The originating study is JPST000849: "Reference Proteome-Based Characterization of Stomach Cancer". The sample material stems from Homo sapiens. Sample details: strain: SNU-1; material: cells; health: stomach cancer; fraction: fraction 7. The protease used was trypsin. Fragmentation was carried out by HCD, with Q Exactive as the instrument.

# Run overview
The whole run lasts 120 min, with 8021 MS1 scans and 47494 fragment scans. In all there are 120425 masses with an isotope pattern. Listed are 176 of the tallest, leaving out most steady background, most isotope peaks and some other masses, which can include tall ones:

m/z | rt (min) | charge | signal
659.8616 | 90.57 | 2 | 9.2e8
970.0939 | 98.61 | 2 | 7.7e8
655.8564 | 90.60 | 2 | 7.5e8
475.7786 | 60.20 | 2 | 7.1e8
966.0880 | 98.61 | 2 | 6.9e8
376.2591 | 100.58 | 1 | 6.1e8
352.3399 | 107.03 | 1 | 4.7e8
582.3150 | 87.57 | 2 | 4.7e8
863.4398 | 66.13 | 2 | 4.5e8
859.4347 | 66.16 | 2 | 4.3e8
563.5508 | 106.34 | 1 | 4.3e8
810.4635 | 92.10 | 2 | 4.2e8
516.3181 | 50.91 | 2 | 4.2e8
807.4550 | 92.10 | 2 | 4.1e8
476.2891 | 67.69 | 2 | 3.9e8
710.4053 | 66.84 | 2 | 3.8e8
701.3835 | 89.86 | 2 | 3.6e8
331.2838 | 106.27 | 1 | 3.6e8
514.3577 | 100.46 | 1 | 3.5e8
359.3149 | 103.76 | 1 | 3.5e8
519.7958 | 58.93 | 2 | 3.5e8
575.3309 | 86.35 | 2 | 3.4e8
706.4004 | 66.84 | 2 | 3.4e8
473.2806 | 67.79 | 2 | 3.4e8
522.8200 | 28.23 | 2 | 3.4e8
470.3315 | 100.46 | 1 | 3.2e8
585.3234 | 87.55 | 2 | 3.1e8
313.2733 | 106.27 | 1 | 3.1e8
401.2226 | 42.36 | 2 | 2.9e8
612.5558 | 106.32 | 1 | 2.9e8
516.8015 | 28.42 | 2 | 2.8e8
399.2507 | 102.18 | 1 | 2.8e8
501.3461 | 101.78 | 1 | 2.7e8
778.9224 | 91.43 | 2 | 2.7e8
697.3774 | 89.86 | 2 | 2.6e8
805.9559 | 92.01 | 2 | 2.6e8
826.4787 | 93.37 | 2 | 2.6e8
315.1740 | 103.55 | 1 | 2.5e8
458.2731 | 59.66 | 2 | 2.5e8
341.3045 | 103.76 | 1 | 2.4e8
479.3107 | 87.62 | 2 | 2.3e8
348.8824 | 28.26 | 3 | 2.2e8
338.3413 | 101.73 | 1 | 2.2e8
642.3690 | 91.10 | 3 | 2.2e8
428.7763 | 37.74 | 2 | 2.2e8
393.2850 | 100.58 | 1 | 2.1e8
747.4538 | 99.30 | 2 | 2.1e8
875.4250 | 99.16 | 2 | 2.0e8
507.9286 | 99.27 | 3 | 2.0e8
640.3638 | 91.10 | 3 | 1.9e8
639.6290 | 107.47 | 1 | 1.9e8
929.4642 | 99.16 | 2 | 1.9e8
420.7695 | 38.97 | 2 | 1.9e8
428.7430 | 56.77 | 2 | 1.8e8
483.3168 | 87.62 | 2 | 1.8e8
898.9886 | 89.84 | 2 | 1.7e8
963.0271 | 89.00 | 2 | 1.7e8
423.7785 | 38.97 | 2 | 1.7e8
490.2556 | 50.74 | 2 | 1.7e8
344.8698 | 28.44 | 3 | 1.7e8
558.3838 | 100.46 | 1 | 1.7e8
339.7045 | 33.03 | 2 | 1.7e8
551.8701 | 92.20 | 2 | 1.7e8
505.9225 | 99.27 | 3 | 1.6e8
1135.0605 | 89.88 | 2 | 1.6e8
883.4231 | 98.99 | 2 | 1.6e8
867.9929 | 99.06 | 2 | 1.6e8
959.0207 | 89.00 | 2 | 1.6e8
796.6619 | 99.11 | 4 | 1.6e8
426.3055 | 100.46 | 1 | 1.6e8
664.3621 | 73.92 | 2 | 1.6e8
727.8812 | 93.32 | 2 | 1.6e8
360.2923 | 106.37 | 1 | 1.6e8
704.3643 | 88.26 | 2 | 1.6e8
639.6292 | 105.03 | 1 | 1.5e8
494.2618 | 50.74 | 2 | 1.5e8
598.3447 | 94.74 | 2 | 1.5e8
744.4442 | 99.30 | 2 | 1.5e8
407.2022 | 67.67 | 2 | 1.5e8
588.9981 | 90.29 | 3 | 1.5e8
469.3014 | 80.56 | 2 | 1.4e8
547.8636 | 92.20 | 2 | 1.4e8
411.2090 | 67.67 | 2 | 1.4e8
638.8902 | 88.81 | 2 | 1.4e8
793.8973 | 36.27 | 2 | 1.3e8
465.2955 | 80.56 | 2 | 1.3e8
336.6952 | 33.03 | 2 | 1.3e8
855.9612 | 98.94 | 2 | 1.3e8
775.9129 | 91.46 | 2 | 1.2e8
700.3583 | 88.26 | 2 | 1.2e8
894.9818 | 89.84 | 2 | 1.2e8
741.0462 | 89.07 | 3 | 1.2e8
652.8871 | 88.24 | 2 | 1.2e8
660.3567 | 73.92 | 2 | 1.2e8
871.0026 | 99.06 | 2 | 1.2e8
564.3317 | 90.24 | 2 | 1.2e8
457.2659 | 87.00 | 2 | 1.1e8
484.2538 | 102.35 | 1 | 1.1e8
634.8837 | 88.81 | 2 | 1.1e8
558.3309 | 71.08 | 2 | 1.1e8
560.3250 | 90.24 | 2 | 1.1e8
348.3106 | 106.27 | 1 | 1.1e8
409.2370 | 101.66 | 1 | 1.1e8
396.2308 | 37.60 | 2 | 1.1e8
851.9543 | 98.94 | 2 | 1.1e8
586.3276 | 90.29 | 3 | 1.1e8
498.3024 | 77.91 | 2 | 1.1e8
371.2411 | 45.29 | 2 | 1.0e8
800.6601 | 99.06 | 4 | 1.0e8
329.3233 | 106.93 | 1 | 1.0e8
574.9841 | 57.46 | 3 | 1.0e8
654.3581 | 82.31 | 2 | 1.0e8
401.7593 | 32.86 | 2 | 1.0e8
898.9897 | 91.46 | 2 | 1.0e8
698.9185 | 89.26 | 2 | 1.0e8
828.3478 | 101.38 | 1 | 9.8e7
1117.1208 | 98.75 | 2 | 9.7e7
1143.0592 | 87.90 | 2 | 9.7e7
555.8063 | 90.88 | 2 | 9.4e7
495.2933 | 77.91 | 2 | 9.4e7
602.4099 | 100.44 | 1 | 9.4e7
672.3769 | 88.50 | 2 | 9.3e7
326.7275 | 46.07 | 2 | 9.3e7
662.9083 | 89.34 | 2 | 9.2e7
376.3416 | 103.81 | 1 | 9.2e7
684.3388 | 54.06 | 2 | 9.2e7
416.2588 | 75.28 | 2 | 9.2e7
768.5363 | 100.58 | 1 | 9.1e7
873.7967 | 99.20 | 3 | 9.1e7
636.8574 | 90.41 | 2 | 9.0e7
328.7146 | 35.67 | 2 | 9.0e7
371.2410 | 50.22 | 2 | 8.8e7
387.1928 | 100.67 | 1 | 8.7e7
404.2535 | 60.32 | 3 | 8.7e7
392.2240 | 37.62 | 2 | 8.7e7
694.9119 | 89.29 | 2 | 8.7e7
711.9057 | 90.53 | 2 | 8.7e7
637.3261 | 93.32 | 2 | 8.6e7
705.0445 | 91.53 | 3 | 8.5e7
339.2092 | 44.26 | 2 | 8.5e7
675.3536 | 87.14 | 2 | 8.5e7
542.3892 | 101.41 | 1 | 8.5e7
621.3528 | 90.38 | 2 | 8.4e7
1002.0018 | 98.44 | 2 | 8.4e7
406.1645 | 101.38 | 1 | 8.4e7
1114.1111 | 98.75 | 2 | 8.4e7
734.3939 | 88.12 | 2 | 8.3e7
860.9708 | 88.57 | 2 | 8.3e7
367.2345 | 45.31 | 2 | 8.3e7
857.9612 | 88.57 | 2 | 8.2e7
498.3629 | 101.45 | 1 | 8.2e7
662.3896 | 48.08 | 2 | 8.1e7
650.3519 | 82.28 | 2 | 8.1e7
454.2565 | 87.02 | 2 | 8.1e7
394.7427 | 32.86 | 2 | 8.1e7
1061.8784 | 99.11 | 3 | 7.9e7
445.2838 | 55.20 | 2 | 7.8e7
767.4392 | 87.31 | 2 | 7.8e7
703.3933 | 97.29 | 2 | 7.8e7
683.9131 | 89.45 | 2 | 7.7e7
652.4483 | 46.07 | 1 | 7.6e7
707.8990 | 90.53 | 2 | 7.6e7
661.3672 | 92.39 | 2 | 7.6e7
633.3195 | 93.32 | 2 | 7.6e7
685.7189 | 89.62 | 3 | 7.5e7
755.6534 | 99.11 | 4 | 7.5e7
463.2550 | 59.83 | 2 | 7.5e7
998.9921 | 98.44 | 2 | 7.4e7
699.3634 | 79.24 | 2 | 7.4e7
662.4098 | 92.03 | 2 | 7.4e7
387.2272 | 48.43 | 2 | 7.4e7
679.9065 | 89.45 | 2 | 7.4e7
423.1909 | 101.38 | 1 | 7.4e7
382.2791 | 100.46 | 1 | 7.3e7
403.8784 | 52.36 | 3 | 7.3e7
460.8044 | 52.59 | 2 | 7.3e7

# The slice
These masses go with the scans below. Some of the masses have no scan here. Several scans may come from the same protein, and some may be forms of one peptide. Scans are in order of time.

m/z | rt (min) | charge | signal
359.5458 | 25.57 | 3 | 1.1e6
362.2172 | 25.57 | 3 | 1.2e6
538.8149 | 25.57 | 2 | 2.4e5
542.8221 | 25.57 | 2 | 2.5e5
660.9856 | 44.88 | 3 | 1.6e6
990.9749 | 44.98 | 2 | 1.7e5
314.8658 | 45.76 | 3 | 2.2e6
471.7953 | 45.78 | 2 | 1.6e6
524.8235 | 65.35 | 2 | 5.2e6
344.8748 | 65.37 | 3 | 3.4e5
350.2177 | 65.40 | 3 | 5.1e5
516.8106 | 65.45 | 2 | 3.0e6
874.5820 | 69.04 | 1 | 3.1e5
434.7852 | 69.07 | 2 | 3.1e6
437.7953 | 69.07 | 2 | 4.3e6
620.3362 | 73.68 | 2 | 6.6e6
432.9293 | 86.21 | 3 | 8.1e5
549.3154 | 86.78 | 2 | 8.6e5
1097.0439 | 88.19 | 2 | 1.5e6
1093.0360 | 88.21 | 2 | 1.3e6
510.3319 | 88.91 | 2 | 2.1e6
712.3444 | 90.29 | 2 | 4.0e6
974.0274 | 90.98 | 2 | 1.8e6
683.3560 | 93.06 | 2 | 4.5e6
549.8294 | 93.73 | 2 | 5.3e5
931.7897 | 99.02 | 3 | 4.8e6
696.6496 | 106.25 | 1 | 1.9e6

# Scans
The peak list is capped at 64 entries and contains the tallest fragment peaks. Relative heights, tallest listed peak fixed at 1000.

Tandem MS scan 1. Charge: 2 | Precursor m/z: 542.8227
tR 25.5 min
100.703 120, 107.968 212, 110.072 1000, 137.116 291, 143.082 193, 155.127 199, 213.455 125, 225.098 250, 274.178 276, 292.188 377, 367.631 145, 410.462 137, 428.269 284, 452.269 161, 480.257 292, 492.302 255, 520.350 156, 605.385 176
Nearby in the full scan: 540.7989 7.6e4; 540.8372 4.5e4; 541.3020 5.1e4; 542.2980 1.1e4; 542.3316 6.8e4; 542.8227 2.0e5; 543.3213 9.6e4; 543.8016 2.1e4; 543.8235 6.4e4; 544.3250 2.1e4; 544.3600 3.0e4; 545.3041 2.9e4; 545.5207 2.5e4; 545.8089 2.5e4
Fragment annotation: H immonium at 110.072, y1-H2O at 137.116, b2 at 143.082, y1 at 155.127, int. SH at 225.098, y2-H2O at 274.178, y2 at 292.188, y7++ at 428.269, b5 at 480.257, y4 at 492.302, y5 at 605.385
Call: AASHLLSIHK[+8.0142]
Probability correct: 0.99

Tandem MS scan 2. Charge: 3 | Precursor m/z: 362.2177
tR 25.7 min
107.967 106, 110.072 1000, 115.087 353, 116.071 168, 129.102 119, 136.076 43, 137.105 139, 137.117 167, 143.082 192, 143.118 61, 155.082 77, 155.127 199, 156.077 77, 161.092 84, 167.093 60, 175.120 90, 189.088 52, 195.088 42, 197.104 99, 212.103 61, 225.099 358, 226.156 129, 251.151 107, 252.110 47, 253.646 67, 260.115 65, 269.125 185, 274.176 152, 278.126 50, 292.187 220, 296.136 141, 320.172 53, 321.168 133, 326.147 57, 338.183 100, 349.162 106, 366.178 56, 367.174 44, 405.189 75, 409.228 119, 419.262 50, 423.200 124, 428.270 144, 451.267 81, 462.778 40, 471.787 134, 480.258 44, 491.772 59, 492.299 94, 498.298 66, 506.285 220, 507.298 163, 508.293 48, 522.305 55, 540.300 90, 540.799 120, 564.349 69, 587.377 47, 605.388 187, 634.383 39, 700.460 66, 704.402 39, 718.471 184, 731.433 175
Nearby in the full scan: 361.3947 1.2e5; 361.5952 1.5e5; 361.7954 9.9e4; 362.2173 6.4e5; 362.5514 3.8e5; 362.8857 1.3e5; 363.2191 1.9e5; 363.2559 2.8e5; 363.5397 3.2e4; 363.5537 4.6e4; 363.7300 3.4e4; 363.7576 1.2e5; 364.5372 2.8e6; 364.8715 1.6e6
Same neutral mass as scan 1, in a different charge state and at about the same time. Shared peaks include that scan's b2, b5, y1, y2, y4, y5 and y7++.
Fragment annotation: H immonium at 110.072, a2 at 115.087, y1-H2O at 137.117, b2 at 143.082, y1 at 155.127, int. SH-CO at 197.104, b3-H2O at 212.103, int. SH at 225.099, int. HL at 251.151, y2-H2O at 274.176, int. ASH-H2O at 278.126, y2 at 292.187, int. ASH at 296.136, int. SHL-H2O at 320.172, int. SHL at 338.183, b4-H2O at 349.162, b4 at 367.174, y7-H2O++ at 419.262, y7++ at 428.270, int. SHLL at 451.267, y8-H2O++ at 462.778, y8++ at 471.787, b5 at 480.258, y4 at 492.299, y9-H2O++ at 498.298, y5-H2O at 587.377, y5 at 605.388, y6-H2O at 700.460, y6 at 718.471
Call: AASHLLSIHK[+8.0142]
Probability correct: 0.99

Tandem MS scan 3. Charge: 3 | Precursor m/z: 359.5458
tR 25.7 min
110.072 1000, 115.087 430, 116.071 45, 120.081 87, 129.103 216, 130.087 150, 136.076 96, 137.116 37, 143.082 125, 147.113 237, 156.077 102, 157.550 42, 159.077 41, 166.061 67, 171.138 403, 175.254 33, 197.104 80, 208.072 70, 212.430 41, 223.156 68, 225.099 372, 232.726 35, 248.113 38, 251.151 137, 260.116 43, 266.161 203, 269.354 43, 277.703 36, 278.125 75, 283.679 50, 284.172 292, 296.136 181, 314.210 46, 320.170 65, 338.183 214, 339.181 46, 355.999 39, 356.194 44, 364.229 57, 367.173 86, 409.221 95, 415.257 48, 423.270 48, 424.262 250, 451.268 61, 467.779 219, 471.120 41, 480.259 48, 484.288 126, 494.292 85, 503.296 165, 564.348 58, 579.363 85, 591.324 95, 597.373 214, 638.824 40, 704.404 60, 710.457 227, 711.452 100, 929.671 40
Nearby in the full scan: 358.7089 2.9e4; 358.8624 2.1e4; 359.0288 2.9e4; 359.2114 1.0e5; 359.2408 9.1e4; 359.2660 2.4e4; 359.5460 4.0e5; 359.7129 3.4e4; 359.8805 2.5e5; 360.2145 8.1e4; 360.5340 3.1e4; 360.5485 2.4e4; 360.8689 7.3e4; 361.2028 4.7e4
Against scan 1, the neutral mass is about 8.02 Da lighter. The peaks in common include scan 1's b2 and b5. Moved by the same mass, divided by the ion's charge: that scan's y1 to 147.113, y2 to 284.172, y4 to 484.288, y5 to 597.373, y7++ to 424.262.
Fragment annotation: H immonium at 110.072, a2 at 115.087, y1-H2O at 129.103, y1-NH3 at 130.087, b2 at 143.082, y1 at 147.113, int. AS at 159.077, int. SH-CO at 197.104, int. HL-CO at 223.156, int. SH at 225.099, int. HL at 251.151, y2-H2O at 266.161, int. ASH-H2O at 278.125, y2 at 284.172, int. ASH at 296.136, int. LLS at 314.210, int. SHL-H2O at 320.170, int. SHL at 338.183, a4 at 339.181, b4 at 367.173, int. ASHL at 409.221, y7-H2O++ at 415.257, y7++ at 424.262, int. SHLL at 451.268, y8++ at 467.779, b5 at 480.259, y4 at 484.288, y9-H2O++ at 494.292, y9++ at 503.296, y5-H2O at 579.363, y5 at 597.373, y6 at 710.457
Call: AASHLLSIHK
Probability correct: 0.99

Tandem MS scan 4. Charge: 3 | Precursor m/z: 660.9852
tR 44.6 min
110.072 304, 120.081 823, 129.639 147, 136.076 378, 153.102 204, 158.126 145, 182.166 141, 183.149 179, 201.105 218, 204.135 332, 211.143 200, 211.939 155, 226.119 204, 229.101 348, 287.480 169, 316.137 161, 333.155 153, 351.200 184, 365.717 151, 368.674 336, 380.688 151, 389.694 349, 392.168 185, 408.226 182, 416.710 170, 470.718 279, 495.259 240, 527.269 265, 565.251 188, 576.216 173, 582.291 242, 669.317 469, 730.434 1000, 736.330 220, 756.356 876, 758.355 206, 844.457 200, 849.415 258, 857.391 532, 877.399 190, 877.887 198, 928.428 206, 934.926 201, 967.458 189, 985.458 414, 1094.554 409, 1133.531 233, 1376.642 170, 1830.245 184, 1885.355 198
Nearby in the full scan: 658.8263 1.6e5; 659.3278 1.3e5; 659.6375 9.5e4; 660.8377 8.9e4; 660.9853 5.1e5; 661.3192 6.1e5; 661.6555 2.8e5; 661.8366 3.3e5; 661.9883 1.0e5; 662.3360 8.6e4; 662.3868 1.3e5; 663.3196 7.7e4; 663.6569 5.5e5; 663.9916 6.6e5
Fragment annotation: H immonium at 110.072, F immonium at 120.081, a2 at 183.149, y2 at 204.135, b2 at 211.143, int. PQ at 226.119, y3 at 351.200, b7-H2O++ at 380.688, b7++ at 389.694, y4 at 408.226, y5 at 495.259, b10++ at 527.269, y6-NH3 at 565.251, y6 at 582.291, y7 at 669.317, y8 at 756.356, b8 at 849.415, y9 at 857.391, y18-NH3++ at 877.399, y10 at 928.428, y11-H2O at 967.458, y11 at 985.458
Call: LPQQSHSAFGATSSSSGFGK
Probability correct: 0.99

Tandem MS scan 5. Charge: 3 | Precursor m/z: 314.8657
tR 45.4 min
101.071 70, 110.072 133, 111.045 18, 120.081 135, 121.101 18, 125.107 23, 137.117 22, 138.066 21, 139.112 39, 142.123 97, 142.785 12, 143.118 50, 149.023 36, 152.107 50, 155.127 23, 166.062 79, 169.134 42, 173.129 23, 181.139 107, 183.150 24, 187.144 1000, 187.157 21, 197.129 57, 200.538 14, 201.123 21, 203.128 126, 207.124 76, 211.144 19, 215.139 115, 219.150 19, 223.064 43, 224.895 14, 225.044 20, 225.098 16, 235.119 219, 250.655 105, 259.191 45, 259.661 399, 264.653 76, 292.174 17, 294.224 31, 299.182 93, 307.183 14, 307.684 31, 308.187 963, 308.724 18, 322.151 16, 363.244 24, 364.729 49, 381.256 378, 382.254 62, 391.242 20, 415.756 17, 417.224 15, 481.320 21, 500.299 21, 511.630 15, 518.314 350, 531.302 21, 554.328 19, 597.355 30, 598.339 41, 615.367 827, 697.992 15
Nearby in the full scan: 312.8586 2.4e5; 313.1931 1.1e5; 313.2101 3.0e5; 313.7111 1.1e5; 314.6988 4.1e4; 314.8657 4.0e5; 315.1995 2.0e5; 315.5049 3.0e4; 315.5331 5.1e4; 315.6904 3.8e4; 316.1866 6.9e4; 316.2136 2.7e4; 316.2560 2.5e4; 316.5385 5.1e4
Fragment annotation: H immonium at 110.072, int. SI-CO at 173.129, y1 at 181.139, int. LP-CO at 183.150, a2 at 187.144, b2-H2O at 197.129, int. SI at 201.123, int. PH-CO at 207.124, int. LP at 211.144, b2 at 215.139, int. HS at 225.098, int. PH at 235.119, y4-H2O++ at 250.655, y4++ at 259.661, y2 at 294.224, y5-H2O++ at 299.182, y5++ at 308.187, int. PHS at 322.151, y3-H2O at 363.244, y6++ at 364.729, y3 at 381.256, y4-H2O at 500.299, y4 at 518.314, y5-H2O at 597.355, y5-NH3 at 598.339, y5 at 615.367
Call: LTLPHSIR[+6.0201]
Probability correct: 0.99

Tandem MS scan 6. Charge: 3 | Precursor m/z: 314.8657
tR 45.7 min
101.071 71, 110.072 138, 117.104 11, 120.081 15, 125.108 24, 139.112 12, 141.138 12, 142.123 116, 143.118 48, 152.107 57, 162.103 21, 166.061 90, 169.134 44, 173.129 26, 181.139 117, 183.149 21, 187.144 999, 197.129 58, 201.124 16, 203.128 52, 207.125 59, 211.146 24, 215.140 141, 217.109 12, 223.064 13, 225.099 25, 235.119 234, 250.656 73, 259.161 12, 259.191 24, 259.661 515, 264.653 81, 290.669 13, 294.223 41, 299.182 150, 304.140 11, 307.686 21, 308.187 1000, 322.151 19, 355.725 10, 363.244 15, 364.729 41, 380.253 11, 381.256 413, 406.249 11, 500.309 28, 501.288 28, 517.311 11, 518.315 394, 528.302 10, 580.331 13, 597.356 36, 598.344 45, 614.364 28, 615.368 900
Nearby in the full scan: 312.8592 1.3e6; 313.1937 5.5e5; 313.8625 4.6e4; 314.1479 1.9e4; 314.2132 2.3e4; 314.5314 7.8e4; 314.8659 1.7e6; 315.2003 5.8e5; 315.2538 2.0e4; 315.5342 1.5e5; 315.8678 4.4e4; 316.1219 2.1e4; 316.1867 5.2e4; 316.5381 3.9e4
Same precursor as scan 5 and at about the same time. Shared peaks include that scan's y1, y2, y3, y4, y4++, y5, y5++ and y6++.
Fragment annotation: H immonium at 110.072, int. SI-CO at 173.129, y1 at 181.139, int. LP-CO at 183.149, a2 at 187.144, b2-H2O at 197.129, int. SI at 201.124, int. PH-CO at 207.125, int. LP at 211.146, b2 at 215.140, int. HS at 225.099, int. PH at 235.119, y4-H2O++ at 250.656, y4++ at 259.661, y2 at 294.223, y5-H2O++ at 299.182, int. PHS-H2O at 304.140, y5++ at 308.187, int. PHS at 322.151, y6-H2O++ at 355.725, y3-H2O at 363.244, y6++ at 364.729, y3 at 381.256, y7-H2O++ at 406.249, y4-H2O at 500.309, y4-NH3 at 501.288, y4 at 518.315, y5-H2O at 597.356, y5-NH3 at 598.344, y5 at 615.368
Call: LTLPHSIR[+6.0201]
Probability correct: 0.99

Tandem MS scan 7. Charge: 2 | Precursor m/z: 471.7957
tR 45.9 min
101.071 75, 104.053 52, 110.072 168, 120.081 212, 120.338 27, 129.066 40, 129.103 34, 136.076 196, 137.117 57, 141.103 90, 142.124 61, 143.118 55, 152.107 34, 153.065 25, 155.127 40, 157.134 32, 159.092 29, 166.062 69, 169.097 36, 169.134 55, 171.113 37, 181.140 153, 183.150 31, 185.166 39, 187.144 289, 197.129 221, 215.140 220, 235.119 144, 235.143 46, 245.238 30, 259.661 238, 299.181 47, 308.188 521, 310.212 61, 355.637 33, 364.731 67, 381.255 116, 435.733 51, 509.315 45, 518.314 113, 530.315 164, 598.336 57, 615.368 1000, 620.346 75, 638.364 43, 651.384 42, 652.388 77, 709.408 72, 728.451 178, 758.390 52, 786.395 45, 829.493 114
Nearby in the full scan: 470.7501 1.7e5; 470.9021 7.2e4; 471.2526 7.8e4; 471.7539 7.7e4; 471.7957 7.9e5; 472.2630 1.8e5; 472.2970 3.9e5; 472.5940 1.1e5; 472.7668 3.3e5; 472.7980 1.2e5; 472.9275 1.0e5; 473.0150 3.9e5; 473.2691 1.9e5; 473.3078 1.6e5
Same neutral mass as scan 5, at another charge. The peaks in common include scan 5's b2, y1, y3, y4, y4++, y5, y5++ and y6++.
Fragment annotation: H immonium at 110.072, y1 at 181.140, a2 at 187.144, b2-H2O at 197.129, b2 at 215.140, int. PH at 235.119, y4++ at 259.661, y5-H2O++ at 299.181, y5++ at 308.188, b3-H2O at 310.212, y6++ at 364.731, y3 at 381.255, y4 at 518.314, y5-NH3 at 598.336, y5 at 615.368, y6 at 728.451, y7 at 829.493
Call: LTLPHSIR[+6.0201]
Probability correct: 0.99

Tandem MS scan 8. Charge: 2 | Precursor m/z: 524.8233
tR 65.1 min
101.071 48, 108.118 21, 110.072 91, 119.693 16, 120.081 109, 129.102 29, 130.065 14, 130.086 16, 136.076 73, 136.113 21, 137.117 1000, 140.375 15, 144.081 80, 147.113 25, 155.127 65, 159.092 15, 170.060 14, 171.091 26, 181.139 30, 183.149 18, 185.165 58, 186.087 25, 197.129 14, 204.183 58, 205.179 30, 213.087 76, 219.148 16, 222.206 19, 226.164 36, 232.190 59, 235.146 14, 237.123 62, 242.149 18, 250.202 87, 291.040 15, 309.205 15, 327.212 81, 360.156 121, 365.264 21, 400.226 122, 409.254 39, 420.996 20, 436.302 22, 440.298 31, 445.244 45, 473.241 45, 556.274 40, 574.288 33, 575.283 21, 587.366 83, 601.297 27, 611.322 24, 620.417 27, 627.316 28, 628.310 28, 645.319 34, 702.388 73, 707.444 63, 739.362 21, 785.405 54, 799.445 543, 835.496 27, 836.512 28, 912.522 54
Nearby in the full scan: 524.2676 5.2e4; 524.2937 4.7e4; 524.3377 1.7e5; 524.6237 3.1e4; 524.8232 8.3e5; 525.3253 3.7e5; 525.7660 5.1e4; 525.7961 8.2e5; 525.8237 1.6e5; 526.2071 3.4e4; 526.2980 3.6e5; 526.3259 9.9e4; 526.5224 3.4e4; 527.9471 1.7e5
Fragment annotation: F immonium at 120.081, y1-H2O at 137.117, y1 at 155.127, a2 at 222.206, y2 at 226.164, b2-H2O at 232.190, b2 at 250.202, y3-H2O at 309.205, y3 at 327.212, int. PDF at 360.156, y7++ at 400.226, y4 at 440.298, int. LPDF at 473.241, int. PDFLT at 574.288, y5 at 587.366, y6 at 702.388, y7 at 799.445, y8 at 912.522
Call: K[+8.0142]LPDFLTAK[+8.0142]
Probability correct: 0.99

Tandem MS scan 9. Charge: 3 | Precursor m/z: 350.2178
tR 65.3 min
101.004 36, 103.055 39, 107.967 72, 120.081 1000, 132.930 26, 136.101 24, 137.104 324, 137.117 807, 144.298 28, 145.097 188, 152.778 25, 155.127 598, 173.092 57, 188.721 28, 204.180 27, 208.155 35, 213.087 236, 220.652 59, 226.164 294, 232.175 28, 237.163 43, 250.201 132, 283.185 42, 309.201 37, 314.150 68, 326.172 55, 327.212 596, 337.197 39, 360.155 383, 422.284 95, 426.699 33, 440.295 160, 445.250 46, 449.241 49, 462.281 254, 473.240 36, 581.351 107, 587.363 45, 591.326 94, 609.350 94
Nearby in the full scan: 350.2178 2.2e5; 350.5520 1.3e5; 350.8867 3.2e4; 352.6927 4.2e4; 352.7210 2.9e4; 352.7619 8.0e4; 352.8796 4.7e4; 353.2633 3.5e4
The same neutral mass as scan 8, at another charge and at about the same time. Recurring here: that scan's b2, y1, y2, y3, y4 and y5.
Fragment annotation: F immonium at 120.081, y1-H2O at 137.117, int. TA-CO at 145.097, y1 at 155.127, int. TA at 173.092, y2-H2O at 208.155, int. PD at 213.087, y4++ at 220.652, y2 at 226.164, b2 at 250.201, y3-H2O at 309.201, int. LPD at 326.172, y3 at 327.212, int. PDF at 360.155, y4-H2O at 422.284, y4 at 440.295, b4-NH3 at 445.250, b4 at 462.281, int. LPDF at 473.240, a5 at 581.351, y5 at 587.363, b5 at 609.350
Call: K[+8.0142]LPDFLTAK[+8.0142]
Probability correct: 0.99

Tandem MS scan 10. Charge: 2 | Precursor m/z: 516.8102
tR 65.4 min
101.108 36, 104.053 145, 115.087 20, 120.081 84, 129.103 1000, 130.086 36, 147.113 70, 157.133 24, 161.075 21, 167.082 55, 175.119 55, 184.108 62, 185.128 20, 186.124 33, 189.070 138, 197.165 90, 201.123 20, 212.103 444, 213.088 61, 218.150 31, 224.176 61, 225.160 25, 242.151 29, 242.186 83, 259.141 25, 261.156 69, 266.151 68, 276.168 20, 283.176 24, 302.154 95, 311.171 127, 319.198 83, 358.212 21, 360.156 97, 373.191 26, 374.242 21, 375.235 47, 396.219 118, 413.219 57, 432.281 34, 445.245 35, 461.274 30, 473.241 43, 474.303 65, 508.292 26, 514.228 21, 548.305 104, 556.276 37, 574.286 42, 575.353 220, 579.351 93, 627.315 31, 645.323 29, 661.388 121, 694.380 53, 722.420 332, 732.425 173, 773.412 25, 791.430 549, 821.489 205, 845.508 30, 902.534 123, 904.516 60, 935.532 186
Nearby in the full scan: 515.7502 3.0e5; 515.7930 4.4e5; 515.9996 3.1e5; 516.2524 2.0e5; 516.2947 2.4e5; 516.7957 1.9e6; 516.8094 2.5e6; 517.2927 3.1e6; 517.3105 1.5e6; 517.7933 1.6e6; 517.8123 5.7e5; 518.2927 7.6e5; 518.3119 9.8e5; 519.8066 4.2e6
Fragment annotation: a1 at 101.108, F immonium at 120.081, y1-H2O at 129.103, y1-NH3 at 130.086, y1 at 147.113, y2-NH3 at 201.123, y2 at 218.150, b2-H2O at 224.176, b2-NH3 at 225.160, b2 at 242.186, y3 at 319.198, int. PDF at 360.156, y7++ at 396.219, y4 at 432.281, int. LPDF at 473.241, parent-NH3++ at 508.292, int. PDFLT at 574.286, y5 at 579.351, int. PDFLTA at 645.323, y6 at 694.380, y7 at 791.430, y8 at 904.516
Call: KLPDFLTAK
Probability correct: 0.99

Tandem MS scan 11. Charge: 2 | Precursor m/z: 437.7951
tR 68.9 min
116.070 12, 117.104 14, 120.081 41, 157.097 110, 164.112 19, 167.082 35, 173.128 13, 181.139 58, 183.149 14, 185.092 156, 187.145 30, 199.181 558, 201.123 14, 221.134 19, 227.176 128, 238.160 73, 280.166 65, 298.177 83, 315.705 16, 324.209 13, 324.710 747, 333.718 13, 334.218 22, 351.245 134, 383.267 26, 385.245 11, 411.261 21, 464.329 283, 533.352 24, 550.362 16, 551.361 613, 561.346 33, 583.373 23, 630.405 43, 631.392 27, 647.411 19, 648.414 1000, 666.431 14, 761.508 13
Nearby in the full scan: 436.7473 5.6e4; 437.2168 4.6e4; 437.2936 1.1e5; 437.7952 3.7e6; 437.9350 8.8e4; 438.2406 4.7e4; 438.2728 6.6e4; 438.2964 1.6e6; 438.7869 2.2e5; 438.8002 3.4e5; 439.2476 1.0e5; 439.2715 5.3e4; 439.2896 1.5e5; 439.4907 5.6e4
Fragment annotation: int. PS-CO at 157.097, y1-NH3 at 164.112, int. PS-H2O at 167.082, int. SL-CO at 173.128, y1 at 181.139, int. PS at 185.092, a2 at 199.181, int. SL at 201.123, y2-NH3 at 221.134, b2 at 227.176, y2 at 238.160, int. LPS-H2O at 280.166, int. LPS at 298.177, y6-H2O++ at 315.705, y6++ at 324.710, y3-NH3 at 334.218, y3 at 351.245, a4 at 383.267, b4 at 411.261, y4 at 464.329, y5-H2O at 533.352, y5 at 551.361, y6-H2O at 630.405, y6-NH3 at 631.392, y6 at 648.414
Call: LLPSLIGR[+6.0201]
Probability correct: 0.99

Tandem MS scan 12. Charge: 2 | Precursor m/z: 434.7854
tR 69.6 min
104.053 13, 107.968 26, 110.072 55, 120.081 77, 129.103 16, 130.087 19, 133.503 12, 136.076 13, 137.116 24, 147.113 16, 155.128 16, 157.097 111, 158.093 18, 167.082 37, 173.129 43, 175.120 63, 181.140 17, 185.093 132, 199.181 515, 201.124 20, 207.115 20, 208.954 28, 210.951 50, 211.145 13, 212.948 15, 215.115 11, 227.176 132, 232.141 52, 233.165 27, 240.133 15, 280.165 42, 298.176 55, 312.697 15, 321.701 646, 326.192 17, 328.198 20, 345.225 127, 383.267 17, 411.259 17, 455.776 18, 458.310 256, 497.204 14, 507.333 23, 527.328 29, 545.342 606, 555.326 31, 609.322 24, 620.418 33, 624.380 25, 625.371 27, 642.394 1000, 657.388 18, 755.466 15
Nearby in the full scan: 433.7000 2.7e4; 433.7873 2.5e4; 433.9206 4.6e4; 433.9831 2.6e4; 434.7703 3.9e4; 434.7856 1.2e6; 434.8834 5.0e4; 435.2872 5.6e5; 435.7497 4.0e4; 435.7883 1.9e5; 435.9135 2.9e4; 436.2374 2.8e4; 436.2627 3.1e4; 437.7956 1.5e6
Against scan 11, this peptide measures about 6.02 Da lighter. Shared peaks include that scan's b2 and b4. Shifted by that mass: scan 11's y1 to 175.120, y2 to 232.141, y3 to 345.225, y4 to 458.310, y5 to 545.342.
Fragment annotation: int. PS-CO at 157.097, y1-NH3 at 158.093, int. PS-H2O at 167.082, int. SL-CO at 173.129, y1 at 175.120, int. PS at 185.093, a2 at 199.181, int. SL at 201.124, int. LP at 211.145, y2-NH3 at 215.115, b2 at 227.176, y2 at 232.141, int. LPS-H2O at 280.165, int. LPS at 298.176, y6-H2O++ at 312.697, y6++ at 321.701, y3-NH3 at 328.198, y3 at 345.225, a4 at 383.267, b4 at 411.259, y4 at 458.310, y5-H2O at 527.328, y5 at 545.342, y6-H2O at 624.380, y6-NH3 at 625.371, y6 at 642.394
Call: LLPSLIGR
Probability correct: 0.99

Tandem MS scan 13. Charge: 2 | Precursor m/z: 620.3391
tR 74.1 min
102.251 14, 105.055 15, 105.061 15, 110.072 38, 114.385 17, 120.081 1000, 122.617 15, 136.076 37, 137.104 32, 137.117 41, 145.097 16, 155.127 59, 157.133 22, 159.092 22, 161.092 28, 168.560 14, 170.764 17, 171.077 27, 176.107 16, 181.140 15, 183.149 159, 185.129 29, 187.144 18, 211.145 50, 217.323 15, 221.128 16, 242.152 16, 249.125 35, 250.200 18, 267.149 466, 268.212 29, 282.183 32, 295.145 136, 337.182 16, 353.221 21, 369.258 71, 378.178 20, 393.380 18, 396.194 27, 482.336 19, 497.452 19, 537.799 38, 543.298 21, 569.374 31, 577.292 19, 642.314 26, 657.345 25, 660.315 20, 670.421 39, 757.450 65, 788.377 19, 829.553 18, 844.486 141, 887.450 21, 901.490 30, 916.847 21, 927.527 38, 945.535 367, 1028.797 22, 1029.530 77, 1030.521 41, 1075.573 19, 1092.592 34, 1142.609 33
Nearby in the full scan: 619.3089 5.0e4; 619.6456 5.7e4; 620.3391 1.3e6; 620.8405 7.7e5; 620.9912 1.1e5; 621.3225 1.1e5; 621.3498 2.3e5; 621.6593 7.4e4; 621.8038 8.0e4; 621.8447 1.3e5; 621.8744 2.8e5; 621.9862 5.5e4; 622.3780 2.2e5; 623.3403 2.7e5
Fragment annotation: F immonium at 120.081, y1-H2O at 137.117, y1 at 155.127, int. FT-CO at 221.128, int. FT at 249.125, y2-H2O at 250.200, a2 at 267.149, y2 at 268.212, b2 at 295.145, y3 at 369.258, b3-H2O at 378.178, b3 at 396.194, y4 at 482.336, y10-H2O++ at 537.799, y5 at 569.374, y6 at 670.421, y7 at 757.450, y8 at 844.486, y9-H2O at 927.527, y9 at 945.535, y10-NH3 at 1075.573, y10 at 1092.592
Call: FFTSSTSLTLK[+8.0142]
Probability correct: 0.99

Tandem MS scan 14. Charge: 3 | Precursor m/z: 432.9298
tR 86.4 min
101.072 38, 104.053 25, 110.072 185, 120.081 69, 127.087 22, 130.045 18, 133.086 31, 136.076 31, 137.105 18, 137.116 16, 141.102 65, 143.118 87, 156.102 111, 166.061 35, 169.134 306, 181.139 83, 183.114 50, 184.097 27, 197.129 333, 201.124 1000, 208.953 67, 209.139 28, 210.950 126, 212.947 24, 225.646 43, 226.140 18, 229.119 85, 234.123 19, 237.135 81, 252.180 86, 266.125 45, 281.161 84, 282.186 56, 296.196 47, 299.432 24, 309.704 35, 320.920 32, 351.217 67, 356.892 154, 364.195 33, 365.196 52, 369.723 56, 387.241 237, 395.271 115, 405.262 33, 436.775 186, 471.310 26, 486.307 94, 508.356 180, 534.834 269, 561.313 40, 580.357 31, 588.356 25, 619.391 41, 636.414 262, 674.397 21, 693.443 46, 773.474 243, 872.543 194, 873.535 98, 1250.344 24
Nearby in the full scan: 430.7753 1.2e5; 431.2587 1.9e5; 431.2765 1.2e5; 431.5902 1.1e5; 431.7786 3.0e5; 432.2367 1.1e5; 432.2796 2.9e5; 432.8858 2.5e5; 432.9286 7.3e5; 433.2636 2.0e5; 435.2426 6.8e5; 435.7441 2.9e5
Fragment annotation: Q immonium at 101.072, H immonium at 110.072, y2-NH3++ at 133.086, int. PV-CO at 169.134, y1 at 181.139, int. PV at 197.129, a2 at 201.124, int. VH-CO at 209.139, b2 at 229.119, int. VH at 237.135, int. HQ at 266.125, y2 at 282.186, int. PVV at 296.196, y5-H2O++ at 309.704, y9+++ at 356.892, int. VHQ at 365.196, y6++ at 387.241, y3 at 395.271, y7++ at 436.775, y8++ at 486.307, y4 at 508.356, y9++ at 534.834, int. PVVHQ at 561.313, y5-NH3 at 619.391, y5 at 636.414, int. PVVHQL at 674.397, y6 at 773.474, y7 at 872.543
Call: DIPVVHQLLTR[+6.0201]
Probability correct: 0.99

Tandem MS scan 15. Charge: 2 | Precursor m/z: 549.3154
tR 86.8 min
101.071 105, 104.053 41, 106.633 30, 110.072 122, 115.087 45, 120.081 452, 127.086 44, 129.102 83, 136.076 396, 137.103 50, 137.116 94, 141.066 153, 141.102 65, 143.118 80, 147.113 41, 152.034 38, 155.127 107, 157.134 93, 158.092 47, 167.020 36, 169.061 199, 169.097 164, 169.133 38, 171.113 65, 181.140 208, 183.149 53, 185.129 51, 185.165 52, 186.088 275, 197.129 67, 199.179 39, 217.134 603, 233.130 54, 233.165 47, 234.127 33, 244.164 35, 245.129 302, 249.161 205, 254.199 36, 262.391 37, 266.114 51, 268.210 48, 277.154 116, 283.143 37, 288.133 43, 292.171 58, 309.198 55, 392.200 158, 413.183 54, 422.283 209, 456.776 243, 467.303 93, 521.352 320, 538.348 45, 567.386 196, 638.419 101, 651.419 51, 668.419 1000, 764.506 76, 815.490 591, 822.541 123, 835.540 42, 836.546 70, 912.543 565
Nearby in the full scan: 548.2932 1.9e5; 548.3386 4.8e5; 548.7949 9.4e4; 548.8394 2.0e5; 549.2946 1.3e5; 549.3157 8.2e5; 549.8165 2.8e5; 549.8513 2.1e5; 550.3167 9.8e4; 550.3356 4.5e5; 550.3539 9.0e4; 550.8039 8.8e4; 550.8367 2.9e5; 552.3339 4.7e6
Fragment annotation: Q immonium at 101.071, F immonium at 120.081, a2 at 158.092, b2-NH3 at 169.061, y1 at 181.140, b2 at 186.088, int. PF-CO at 217.134, int. PF at 245.129, b3-NH3 at 266.114, b3 at 283.143, y2-NH3 at 292.171, y2 at 309.198, int. PFF at 392.200, b4-NH3 at 413.183, y3 at 422.283, y7++ at 456.776, y4 at 521.352, y5 at 668.419, y6 at 815.490, y7 at 912.543
Call: ANPFFVLQR[+6.0201]
Probability correct: 0.99

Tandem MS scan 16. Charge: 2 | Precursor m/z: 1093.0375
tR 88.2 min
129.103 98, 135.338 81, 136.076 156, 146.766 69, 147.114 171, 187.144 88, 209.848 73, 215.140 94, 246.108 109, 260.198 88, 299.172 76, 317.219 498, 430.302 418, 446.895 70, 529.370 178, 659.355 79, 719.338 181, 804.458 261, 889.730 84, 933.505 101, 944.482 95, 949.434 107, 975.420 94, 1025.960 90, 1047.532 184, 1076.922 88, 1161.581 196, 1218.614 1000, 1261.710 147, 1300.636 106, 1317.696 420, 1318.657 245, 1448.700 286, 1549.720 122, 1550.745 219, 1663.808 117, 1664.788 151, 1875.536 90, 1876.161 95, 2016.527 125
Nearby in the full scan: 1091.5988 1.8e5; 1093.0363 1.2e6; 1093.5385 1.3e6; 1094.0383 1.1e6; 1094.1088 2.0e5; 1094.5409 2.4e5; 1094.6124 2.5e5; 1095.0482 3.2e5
Fragment annotation: y1-H2O at 129.103, Y immonium at 136.076, y1 at 147.114, a2 at 187.144, b2 at 215.140, int. TGS at 246.108, y2 at 260.198, y3 at 317.219, y4 at 430.302, y5 at 529.370, y13++ at 659.355, b7-H2O at 719.338, y8 at 804.458, y9 at 933.505, b9-H2O at 949.434, y10 at 1047.532, y11 at 1161.581, y12 at 1218.614, y13-NH3 at 1300.636, y13 at 1317.696, y14 at 1448.700, y16 at 1663.808
Call: LTGSYNTMVGNNEGSMVLGLK
Probability correct: 0.99

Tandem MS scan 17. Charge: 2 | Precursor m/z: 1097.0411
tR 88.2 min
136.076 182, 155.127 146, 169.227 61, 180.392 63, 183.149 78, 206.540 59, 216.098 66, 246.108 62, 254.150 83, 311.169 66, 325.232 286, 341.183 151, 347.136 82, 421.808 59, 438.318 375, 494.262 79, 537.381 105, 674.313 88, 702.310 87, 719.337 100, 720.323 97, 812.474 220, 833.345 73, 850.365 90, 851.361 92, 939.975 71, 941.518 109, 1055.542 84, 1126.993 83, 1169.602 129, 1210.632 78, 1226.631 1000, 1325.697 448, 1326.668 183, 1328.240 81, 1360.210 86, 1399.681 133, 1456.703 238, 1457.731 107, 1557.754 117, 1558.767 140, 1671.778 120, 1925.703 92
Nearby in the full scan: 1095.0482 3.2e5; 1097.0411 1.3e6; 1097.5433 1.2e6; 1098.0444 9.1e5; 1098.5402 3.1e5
Compared with scan 16, this peptide measures about 8.01 Da heavier. Moved by the same mass: scan 16's y1 to 155.127, y3 to 325.232, y4 to 438.318, y5 to 537.381, y8 to 812.474.
Fragment annotation: Y immonium at 136.076, y1 at 155.127, int. NT at 216.098, int. TGS at 246.108, b3-H2O at 254.150, y3 at 325.232, b4-H2O at 341.183, int. NTM at 347.136, y4 at 438.318, y5 at 537.381, b7-H2O at 719.337, b7-NH3 at 720.323, y8 at 812.474, b8-H2O at 850.365, b8-NH3 at 851.361, y9 at 941.518, y11 at 1169.602, y12 at 1226.631, y13 at 1325.697
Call: LTGSYNTMVGNNEGSMVLGLK[+8.0142]
Probability correct: 0.90

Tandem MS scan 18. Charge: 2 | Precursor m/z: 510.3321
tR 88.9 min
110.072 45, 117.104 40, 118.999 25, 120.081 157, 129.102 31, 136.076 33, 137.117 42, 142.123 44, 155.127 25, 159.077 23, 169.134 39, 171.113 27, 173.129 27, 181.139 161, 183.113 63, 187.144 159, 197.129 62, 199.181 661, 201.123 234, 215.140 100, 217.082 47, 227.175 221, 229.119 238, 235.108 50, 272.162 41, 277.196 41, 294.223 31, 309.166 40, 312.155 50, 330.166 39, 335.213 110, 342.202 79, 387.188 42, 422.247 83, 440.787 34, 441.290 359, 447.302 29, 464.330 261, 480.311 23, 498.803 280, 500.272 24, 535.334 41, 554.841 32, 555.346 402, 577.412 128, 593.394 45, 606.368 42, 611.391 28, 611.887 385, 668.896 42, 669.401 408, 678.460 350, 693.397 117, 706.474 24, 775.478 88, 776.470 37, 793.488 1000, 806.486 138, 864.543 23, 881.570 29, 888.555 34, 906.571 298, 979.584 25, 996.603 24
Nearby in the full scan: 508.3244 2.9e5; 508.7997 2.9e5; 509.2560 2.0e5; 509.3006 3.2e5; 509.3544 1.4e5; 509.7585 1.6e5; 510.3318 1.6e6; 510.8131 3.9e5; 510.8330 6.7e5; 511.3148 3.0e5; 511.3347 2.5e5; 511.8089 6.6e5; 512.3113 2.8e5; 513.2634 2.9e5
Fragment annotation: int. LG at 171.113, y1 at 181.139, int. TL-CO at 187.144, int. TL-H2O at 197.129, a2 at 199.181, int. LD-CO at 201.123, int. TL at 215.140, int. DT at 217.082, b2 at 227.175, int. LD at 229.119, int. TLG at 272.162, y2-NH3 at 277.196, y2 at 294.223, int. LDT-H2O at 312.155, int. LDT at 330.166, b3 at 342.202, int. DTLG at 387.188, y4-NH3 at 447.302, y4 at 464.330, y5 at 577.412, y6 at 678.460, y7-H2O at 775.478, y7 at 793.488, y8-H2O at 888.555, y8 at 906.571
Call: ILDTLGLLR[+6.0201]
Probability correct: 0.99

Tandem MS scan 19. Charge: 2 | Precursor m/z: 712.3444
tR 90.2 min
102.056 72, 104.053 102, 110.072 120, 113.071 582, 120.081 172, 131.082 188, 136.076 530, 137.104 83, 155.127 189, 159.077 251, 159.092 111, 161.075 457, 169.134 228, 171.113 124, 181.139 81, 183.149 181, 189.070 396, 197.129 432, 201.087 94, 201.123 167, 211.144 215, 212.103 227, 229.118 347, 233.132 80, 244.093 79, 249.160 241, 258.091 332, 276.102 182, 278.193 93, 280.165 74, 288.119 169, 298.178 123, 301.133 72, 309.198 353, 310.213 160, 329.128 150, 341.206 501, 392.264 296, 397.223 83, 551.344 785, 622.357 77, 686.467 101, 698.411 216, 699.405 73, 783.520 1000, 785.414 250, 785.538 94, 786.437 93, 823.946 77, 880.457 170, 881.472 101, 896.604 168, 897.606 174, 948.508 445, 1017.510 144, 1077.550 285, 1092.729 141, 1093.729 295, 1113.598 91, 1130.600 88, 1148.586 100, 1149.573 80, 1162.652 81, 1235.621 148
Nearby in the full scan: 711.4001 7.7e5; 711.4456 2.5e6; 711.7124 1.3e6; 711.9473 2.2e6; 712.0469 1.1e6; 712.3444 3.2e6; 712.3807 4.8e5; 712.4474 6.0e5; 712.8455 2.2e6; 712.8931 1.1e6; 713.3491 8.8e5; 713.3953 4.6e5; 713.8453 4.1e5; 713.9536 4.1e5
Fragment annotation: E immonium at 102.056, M immonium at 104.053, F immonium at 120.081, Y immonium at 136.076, y1 at 155.127, W immonium at 159.092, a2 at 161.075, b2 at 189.070, b3-H2O at 258.091, b3 at 276.102, int. SAE at 288.119, b4-H2O at 329.128, y2 at 341.206, int. PIW at 397.223, y4 at 551.344, y5 at 698.411, y7 at 948.508, y8 at 1077.550, y9 at 1148.586, y10 at 1235.621
Call: GMSAEYSFPIWK[+8.0142]
Probability correct: 0.99

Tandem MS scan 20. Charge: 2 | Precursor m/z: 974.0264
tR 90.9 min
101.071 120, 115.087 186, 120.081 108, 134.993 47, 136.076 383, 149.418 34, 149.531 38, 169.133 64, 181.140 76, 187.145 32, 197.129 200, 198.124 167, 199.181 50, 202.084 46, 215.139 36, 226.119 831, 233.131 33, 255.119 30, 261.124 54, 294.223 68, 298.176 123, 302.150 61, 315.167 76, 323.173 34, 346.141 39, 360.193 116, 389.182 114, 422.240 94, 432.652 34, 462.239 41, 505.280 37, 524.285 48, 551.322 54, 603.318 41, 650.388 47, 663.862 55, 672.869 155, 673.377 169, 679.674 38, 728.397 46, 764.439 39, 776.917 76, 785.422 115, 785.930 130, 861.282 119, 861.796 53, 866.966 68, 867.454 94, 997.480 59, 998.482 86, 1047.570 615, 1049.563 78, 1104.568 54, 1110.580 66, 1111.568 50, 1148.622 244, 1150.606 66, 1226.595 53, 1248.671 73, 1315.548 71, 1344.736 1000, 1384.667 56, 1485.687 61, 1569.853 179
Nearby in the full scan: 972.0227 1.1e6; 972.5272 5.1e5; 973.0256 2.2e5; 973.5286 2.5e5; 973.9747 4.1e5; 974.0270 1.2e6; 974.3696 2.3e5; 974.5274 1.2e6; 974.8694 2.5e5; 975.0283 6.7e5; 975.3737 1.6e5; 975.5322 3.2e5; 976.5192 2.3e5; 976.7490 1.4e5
Fragment annotation: Q immonium at 101.071, Y immonium at 136.076, y1 at 181.140, a2 at 187.145, b2-H2O at 197.129, int. PQ-CO at 198.124, b2 at 215.139, int. PQ at 226.119, int. YP-CO at 233.131, int. YP at 261.124, y2 at 294.223, int. PVT at 298.176, int. PQP at 323.173, b3-H2O at 360.193, int. YPQ at 389.182, int. PQPV at 422.240, y8++ at 524.285, y4 at 551.322, b5 at 603.318, y5 at 650.388, y11-H2O++ at 663.862, y11++ at 672.869, y12-NH3++ at 728.397, y6 at 764.439, y13-NH3++ at 776.917, y13++ at 785.422, y13++ 13C at 785.930, y14++ at 866.966, y8 at 1047.570, y9 at 1148.622, y11 at 1344.736, y13 at 1569.853
Call: LTYPQPVTPWNVQELR[+6.0201]
Probability correct: 0.99

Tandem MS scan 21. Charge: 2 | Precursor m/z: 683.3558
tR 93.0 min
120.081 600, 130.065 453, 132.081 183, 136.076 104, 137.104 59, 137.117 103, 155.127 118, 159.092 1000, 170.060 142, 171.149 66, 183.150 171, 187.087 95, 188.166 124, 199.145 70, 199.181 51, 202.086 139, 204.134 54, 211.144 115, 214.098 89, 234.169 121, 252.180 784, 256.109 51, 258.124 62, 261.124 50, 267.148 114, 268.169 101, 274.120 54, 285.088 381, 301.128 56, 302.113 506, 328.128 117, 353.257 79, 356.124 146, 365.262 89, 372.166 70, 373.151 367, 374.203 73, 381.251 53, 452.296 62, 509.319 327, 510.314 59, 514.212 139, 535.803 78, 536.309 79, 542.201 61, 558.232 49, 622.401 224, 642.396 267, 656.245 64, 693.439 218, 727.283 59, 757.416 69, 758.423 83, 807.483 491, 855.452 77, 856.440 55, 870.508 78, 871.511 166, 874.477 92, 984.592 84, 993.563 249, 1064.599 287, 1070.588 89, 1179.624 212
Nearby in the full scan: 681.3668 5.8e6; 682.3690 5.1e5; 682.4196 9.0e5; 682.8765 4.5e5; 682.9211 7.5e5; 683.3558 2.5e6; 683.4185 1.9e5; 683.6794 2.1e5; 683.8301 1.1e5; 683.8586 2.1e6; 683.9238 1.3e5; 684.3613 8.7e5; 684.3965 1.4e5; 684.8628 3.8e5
Fragment annotation: y1-H2O at 137.117, y1 at 155.127, W immonium at 159.092, int. LP-CO at 183.150, int. LP at 211.144, y2-H2O at 234.169, y2 at 252.180, int. AW at 258.124, a2 at 274.120, int. WN at 301.128, b2 at 302.113, y3 at 365.262, int. AWN at 372.166, b3 at 373.151, y4 at 452.296, y5 at 509.319, y6 at 622.401, b5-NH3 at 656.245, y7 at 693.439, b6-NH3 at 727.283, y8 at 807.483, y9 at 993.563, y10 at 1064.599, y11 at 1179.624
Call: WDAWNALGSLPK[+8.0142]
Probability correct: 0.99

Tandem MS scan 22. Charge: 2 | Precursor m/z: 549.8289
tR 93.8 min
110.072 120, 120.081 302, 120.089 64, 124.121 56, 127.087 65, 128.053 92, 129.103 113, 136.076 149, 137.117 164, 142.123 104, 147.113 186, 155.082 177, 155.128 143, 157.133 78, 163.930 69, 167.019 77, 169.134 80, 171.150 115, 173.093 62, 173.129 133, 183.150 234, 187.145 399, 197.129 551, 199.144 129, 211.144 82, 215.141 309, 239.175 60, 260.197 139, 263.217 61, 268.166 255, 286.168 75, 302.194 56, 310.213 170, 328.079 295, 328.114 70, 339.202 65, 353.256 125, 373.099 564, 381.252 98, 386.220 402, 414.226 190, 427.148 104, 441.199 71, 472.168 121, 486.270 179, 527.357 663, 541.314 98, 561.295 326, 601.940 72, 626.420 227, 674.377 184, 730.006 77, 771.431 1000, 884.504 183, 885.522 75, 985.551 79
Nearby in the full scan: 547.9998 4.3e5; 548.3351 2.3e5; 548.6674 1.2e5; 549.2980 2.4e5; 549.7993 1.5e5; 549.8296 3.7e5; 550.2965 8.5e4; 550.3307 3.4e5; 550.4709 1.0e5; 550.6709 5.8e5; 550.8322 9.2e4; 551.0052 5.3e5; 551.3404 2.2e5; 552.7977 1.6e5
Fragment annotation: F immonium at 120.081, y1-H2O at 137.117, y1 at 155.128, int. LP-CO at 183.150, a2 at 187.145, b2-H2O at 197.129, int. LP at 211.144, b2 at 215.141, y2 at 286.168, b3-H2O at 310.213, y7++ at 386.220, y4 at 414.226, int. PLFGA at 486.270, parent-NH3++ at 541.314, y5 at 561.295, y6 at 674.377, y7 at 771.431, y8 at 884.504, y9 at 985.551
Call: LTLPLFGAMK[+8.0142]
Probability correct: 0.99

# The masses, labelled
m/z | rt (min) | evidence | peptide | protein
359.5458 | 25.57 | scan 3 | AASHLLSIHK | GEMIN5
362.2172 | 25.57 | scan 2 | AASHLLSIHK[+8.0142] | GEMIN5
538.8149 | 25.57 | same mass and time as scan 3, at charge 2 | AASHLLSIHK | GEMIN5
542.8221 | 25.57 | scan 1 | AASHLLSIHK[+8.0142] | GEMIN5
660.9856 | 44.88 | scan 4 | LPQQSHSAFGATSSSSGFGK | DDX42
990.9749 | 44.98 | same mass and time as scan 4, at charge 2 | LPQQSHSAFGATSSSSGFGK | DDX42
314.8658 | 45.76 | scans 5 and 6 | LTLPHSIR[+6.0201] | RSL1D1
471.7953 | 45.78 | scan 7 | LTLPHSIR[+6.0201] | RSL1D1
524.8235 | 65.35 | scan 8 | K[+8.0142]LPDFLTAK[+8.0142] | API5
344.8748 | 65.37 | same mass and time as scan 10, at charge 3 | KLPDFLTAK | API5
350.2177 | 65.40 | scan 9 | K[+8.0142]LPDFLTAK[+8.0142] | API5
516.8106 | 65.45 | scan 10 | KLPDFLTAK | API5
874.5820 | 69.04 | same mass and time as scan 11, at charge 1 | LLPSLIGR[+6.0201] | RSL1D1
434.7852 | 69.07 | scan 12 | LLPSLIGR | RSL1D1
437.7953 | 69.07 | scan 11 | LLPSLIGR[+6.0201] | RSL1D1
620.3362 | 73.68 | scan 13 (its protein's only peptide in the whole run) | FFTSSTSLTLK[+8.0142] | NUP88 (rests on one peptide)
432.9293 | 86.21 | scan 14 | DIPVVHQLLTR[+6.0201] | NMT1
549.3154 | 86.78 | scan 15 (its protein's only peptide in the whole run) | ANPFFVLQR[+6.0201] | TBC1D9B (rests on one peptide)
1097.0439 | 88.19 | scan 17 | LTGSYNTMVGNNEGSMVLGLK[+8.0142] | SAMM50
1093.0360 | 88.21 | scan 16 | LTGSYNTMVGNNEGSMVLGLK | SAMM50
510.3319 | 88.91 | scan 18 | ILDTLGLLR[+6.0201] | SLC4A1AP
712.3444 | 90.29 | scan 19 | GMSAEYSFPIWK[+8.0142] | SAMM50
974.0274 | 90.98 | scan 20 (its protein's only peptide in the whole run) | LTYPQPVTPWNVQELR[+6.0201] | POLR1A (rests on one peptide)
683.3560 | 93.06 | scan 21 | WDAWNALGSLPK[+8.0142] | ECI2
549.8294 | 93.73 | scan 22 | LTLPLFGAMK[+8.0142] | SLC4A1AP
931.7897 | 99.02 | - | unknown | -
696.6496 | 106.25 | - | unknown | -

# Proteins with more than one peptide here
- Scans 5, 6, 7, 11 and 12: 2 peptides of Ribosomal L1 domain-containing protein 1 (RSL1D1, O76021). These scans cover residues 82-89 and 164-171 of its 490 residues.
- Scans 16, 17 and 19: 2 peptides of Sorting and assembly machinery component 50 homolog (SAMM50, Q9Y512). These scans cover residues 128-148 and 210-221 of its 469 residues.
- Scans 18 and 22: 2 peptides of Kanadaptin (SLC4A1AP, Q9BWU0). These scans cover residues 383-391 and 549-558 of its 742 residues.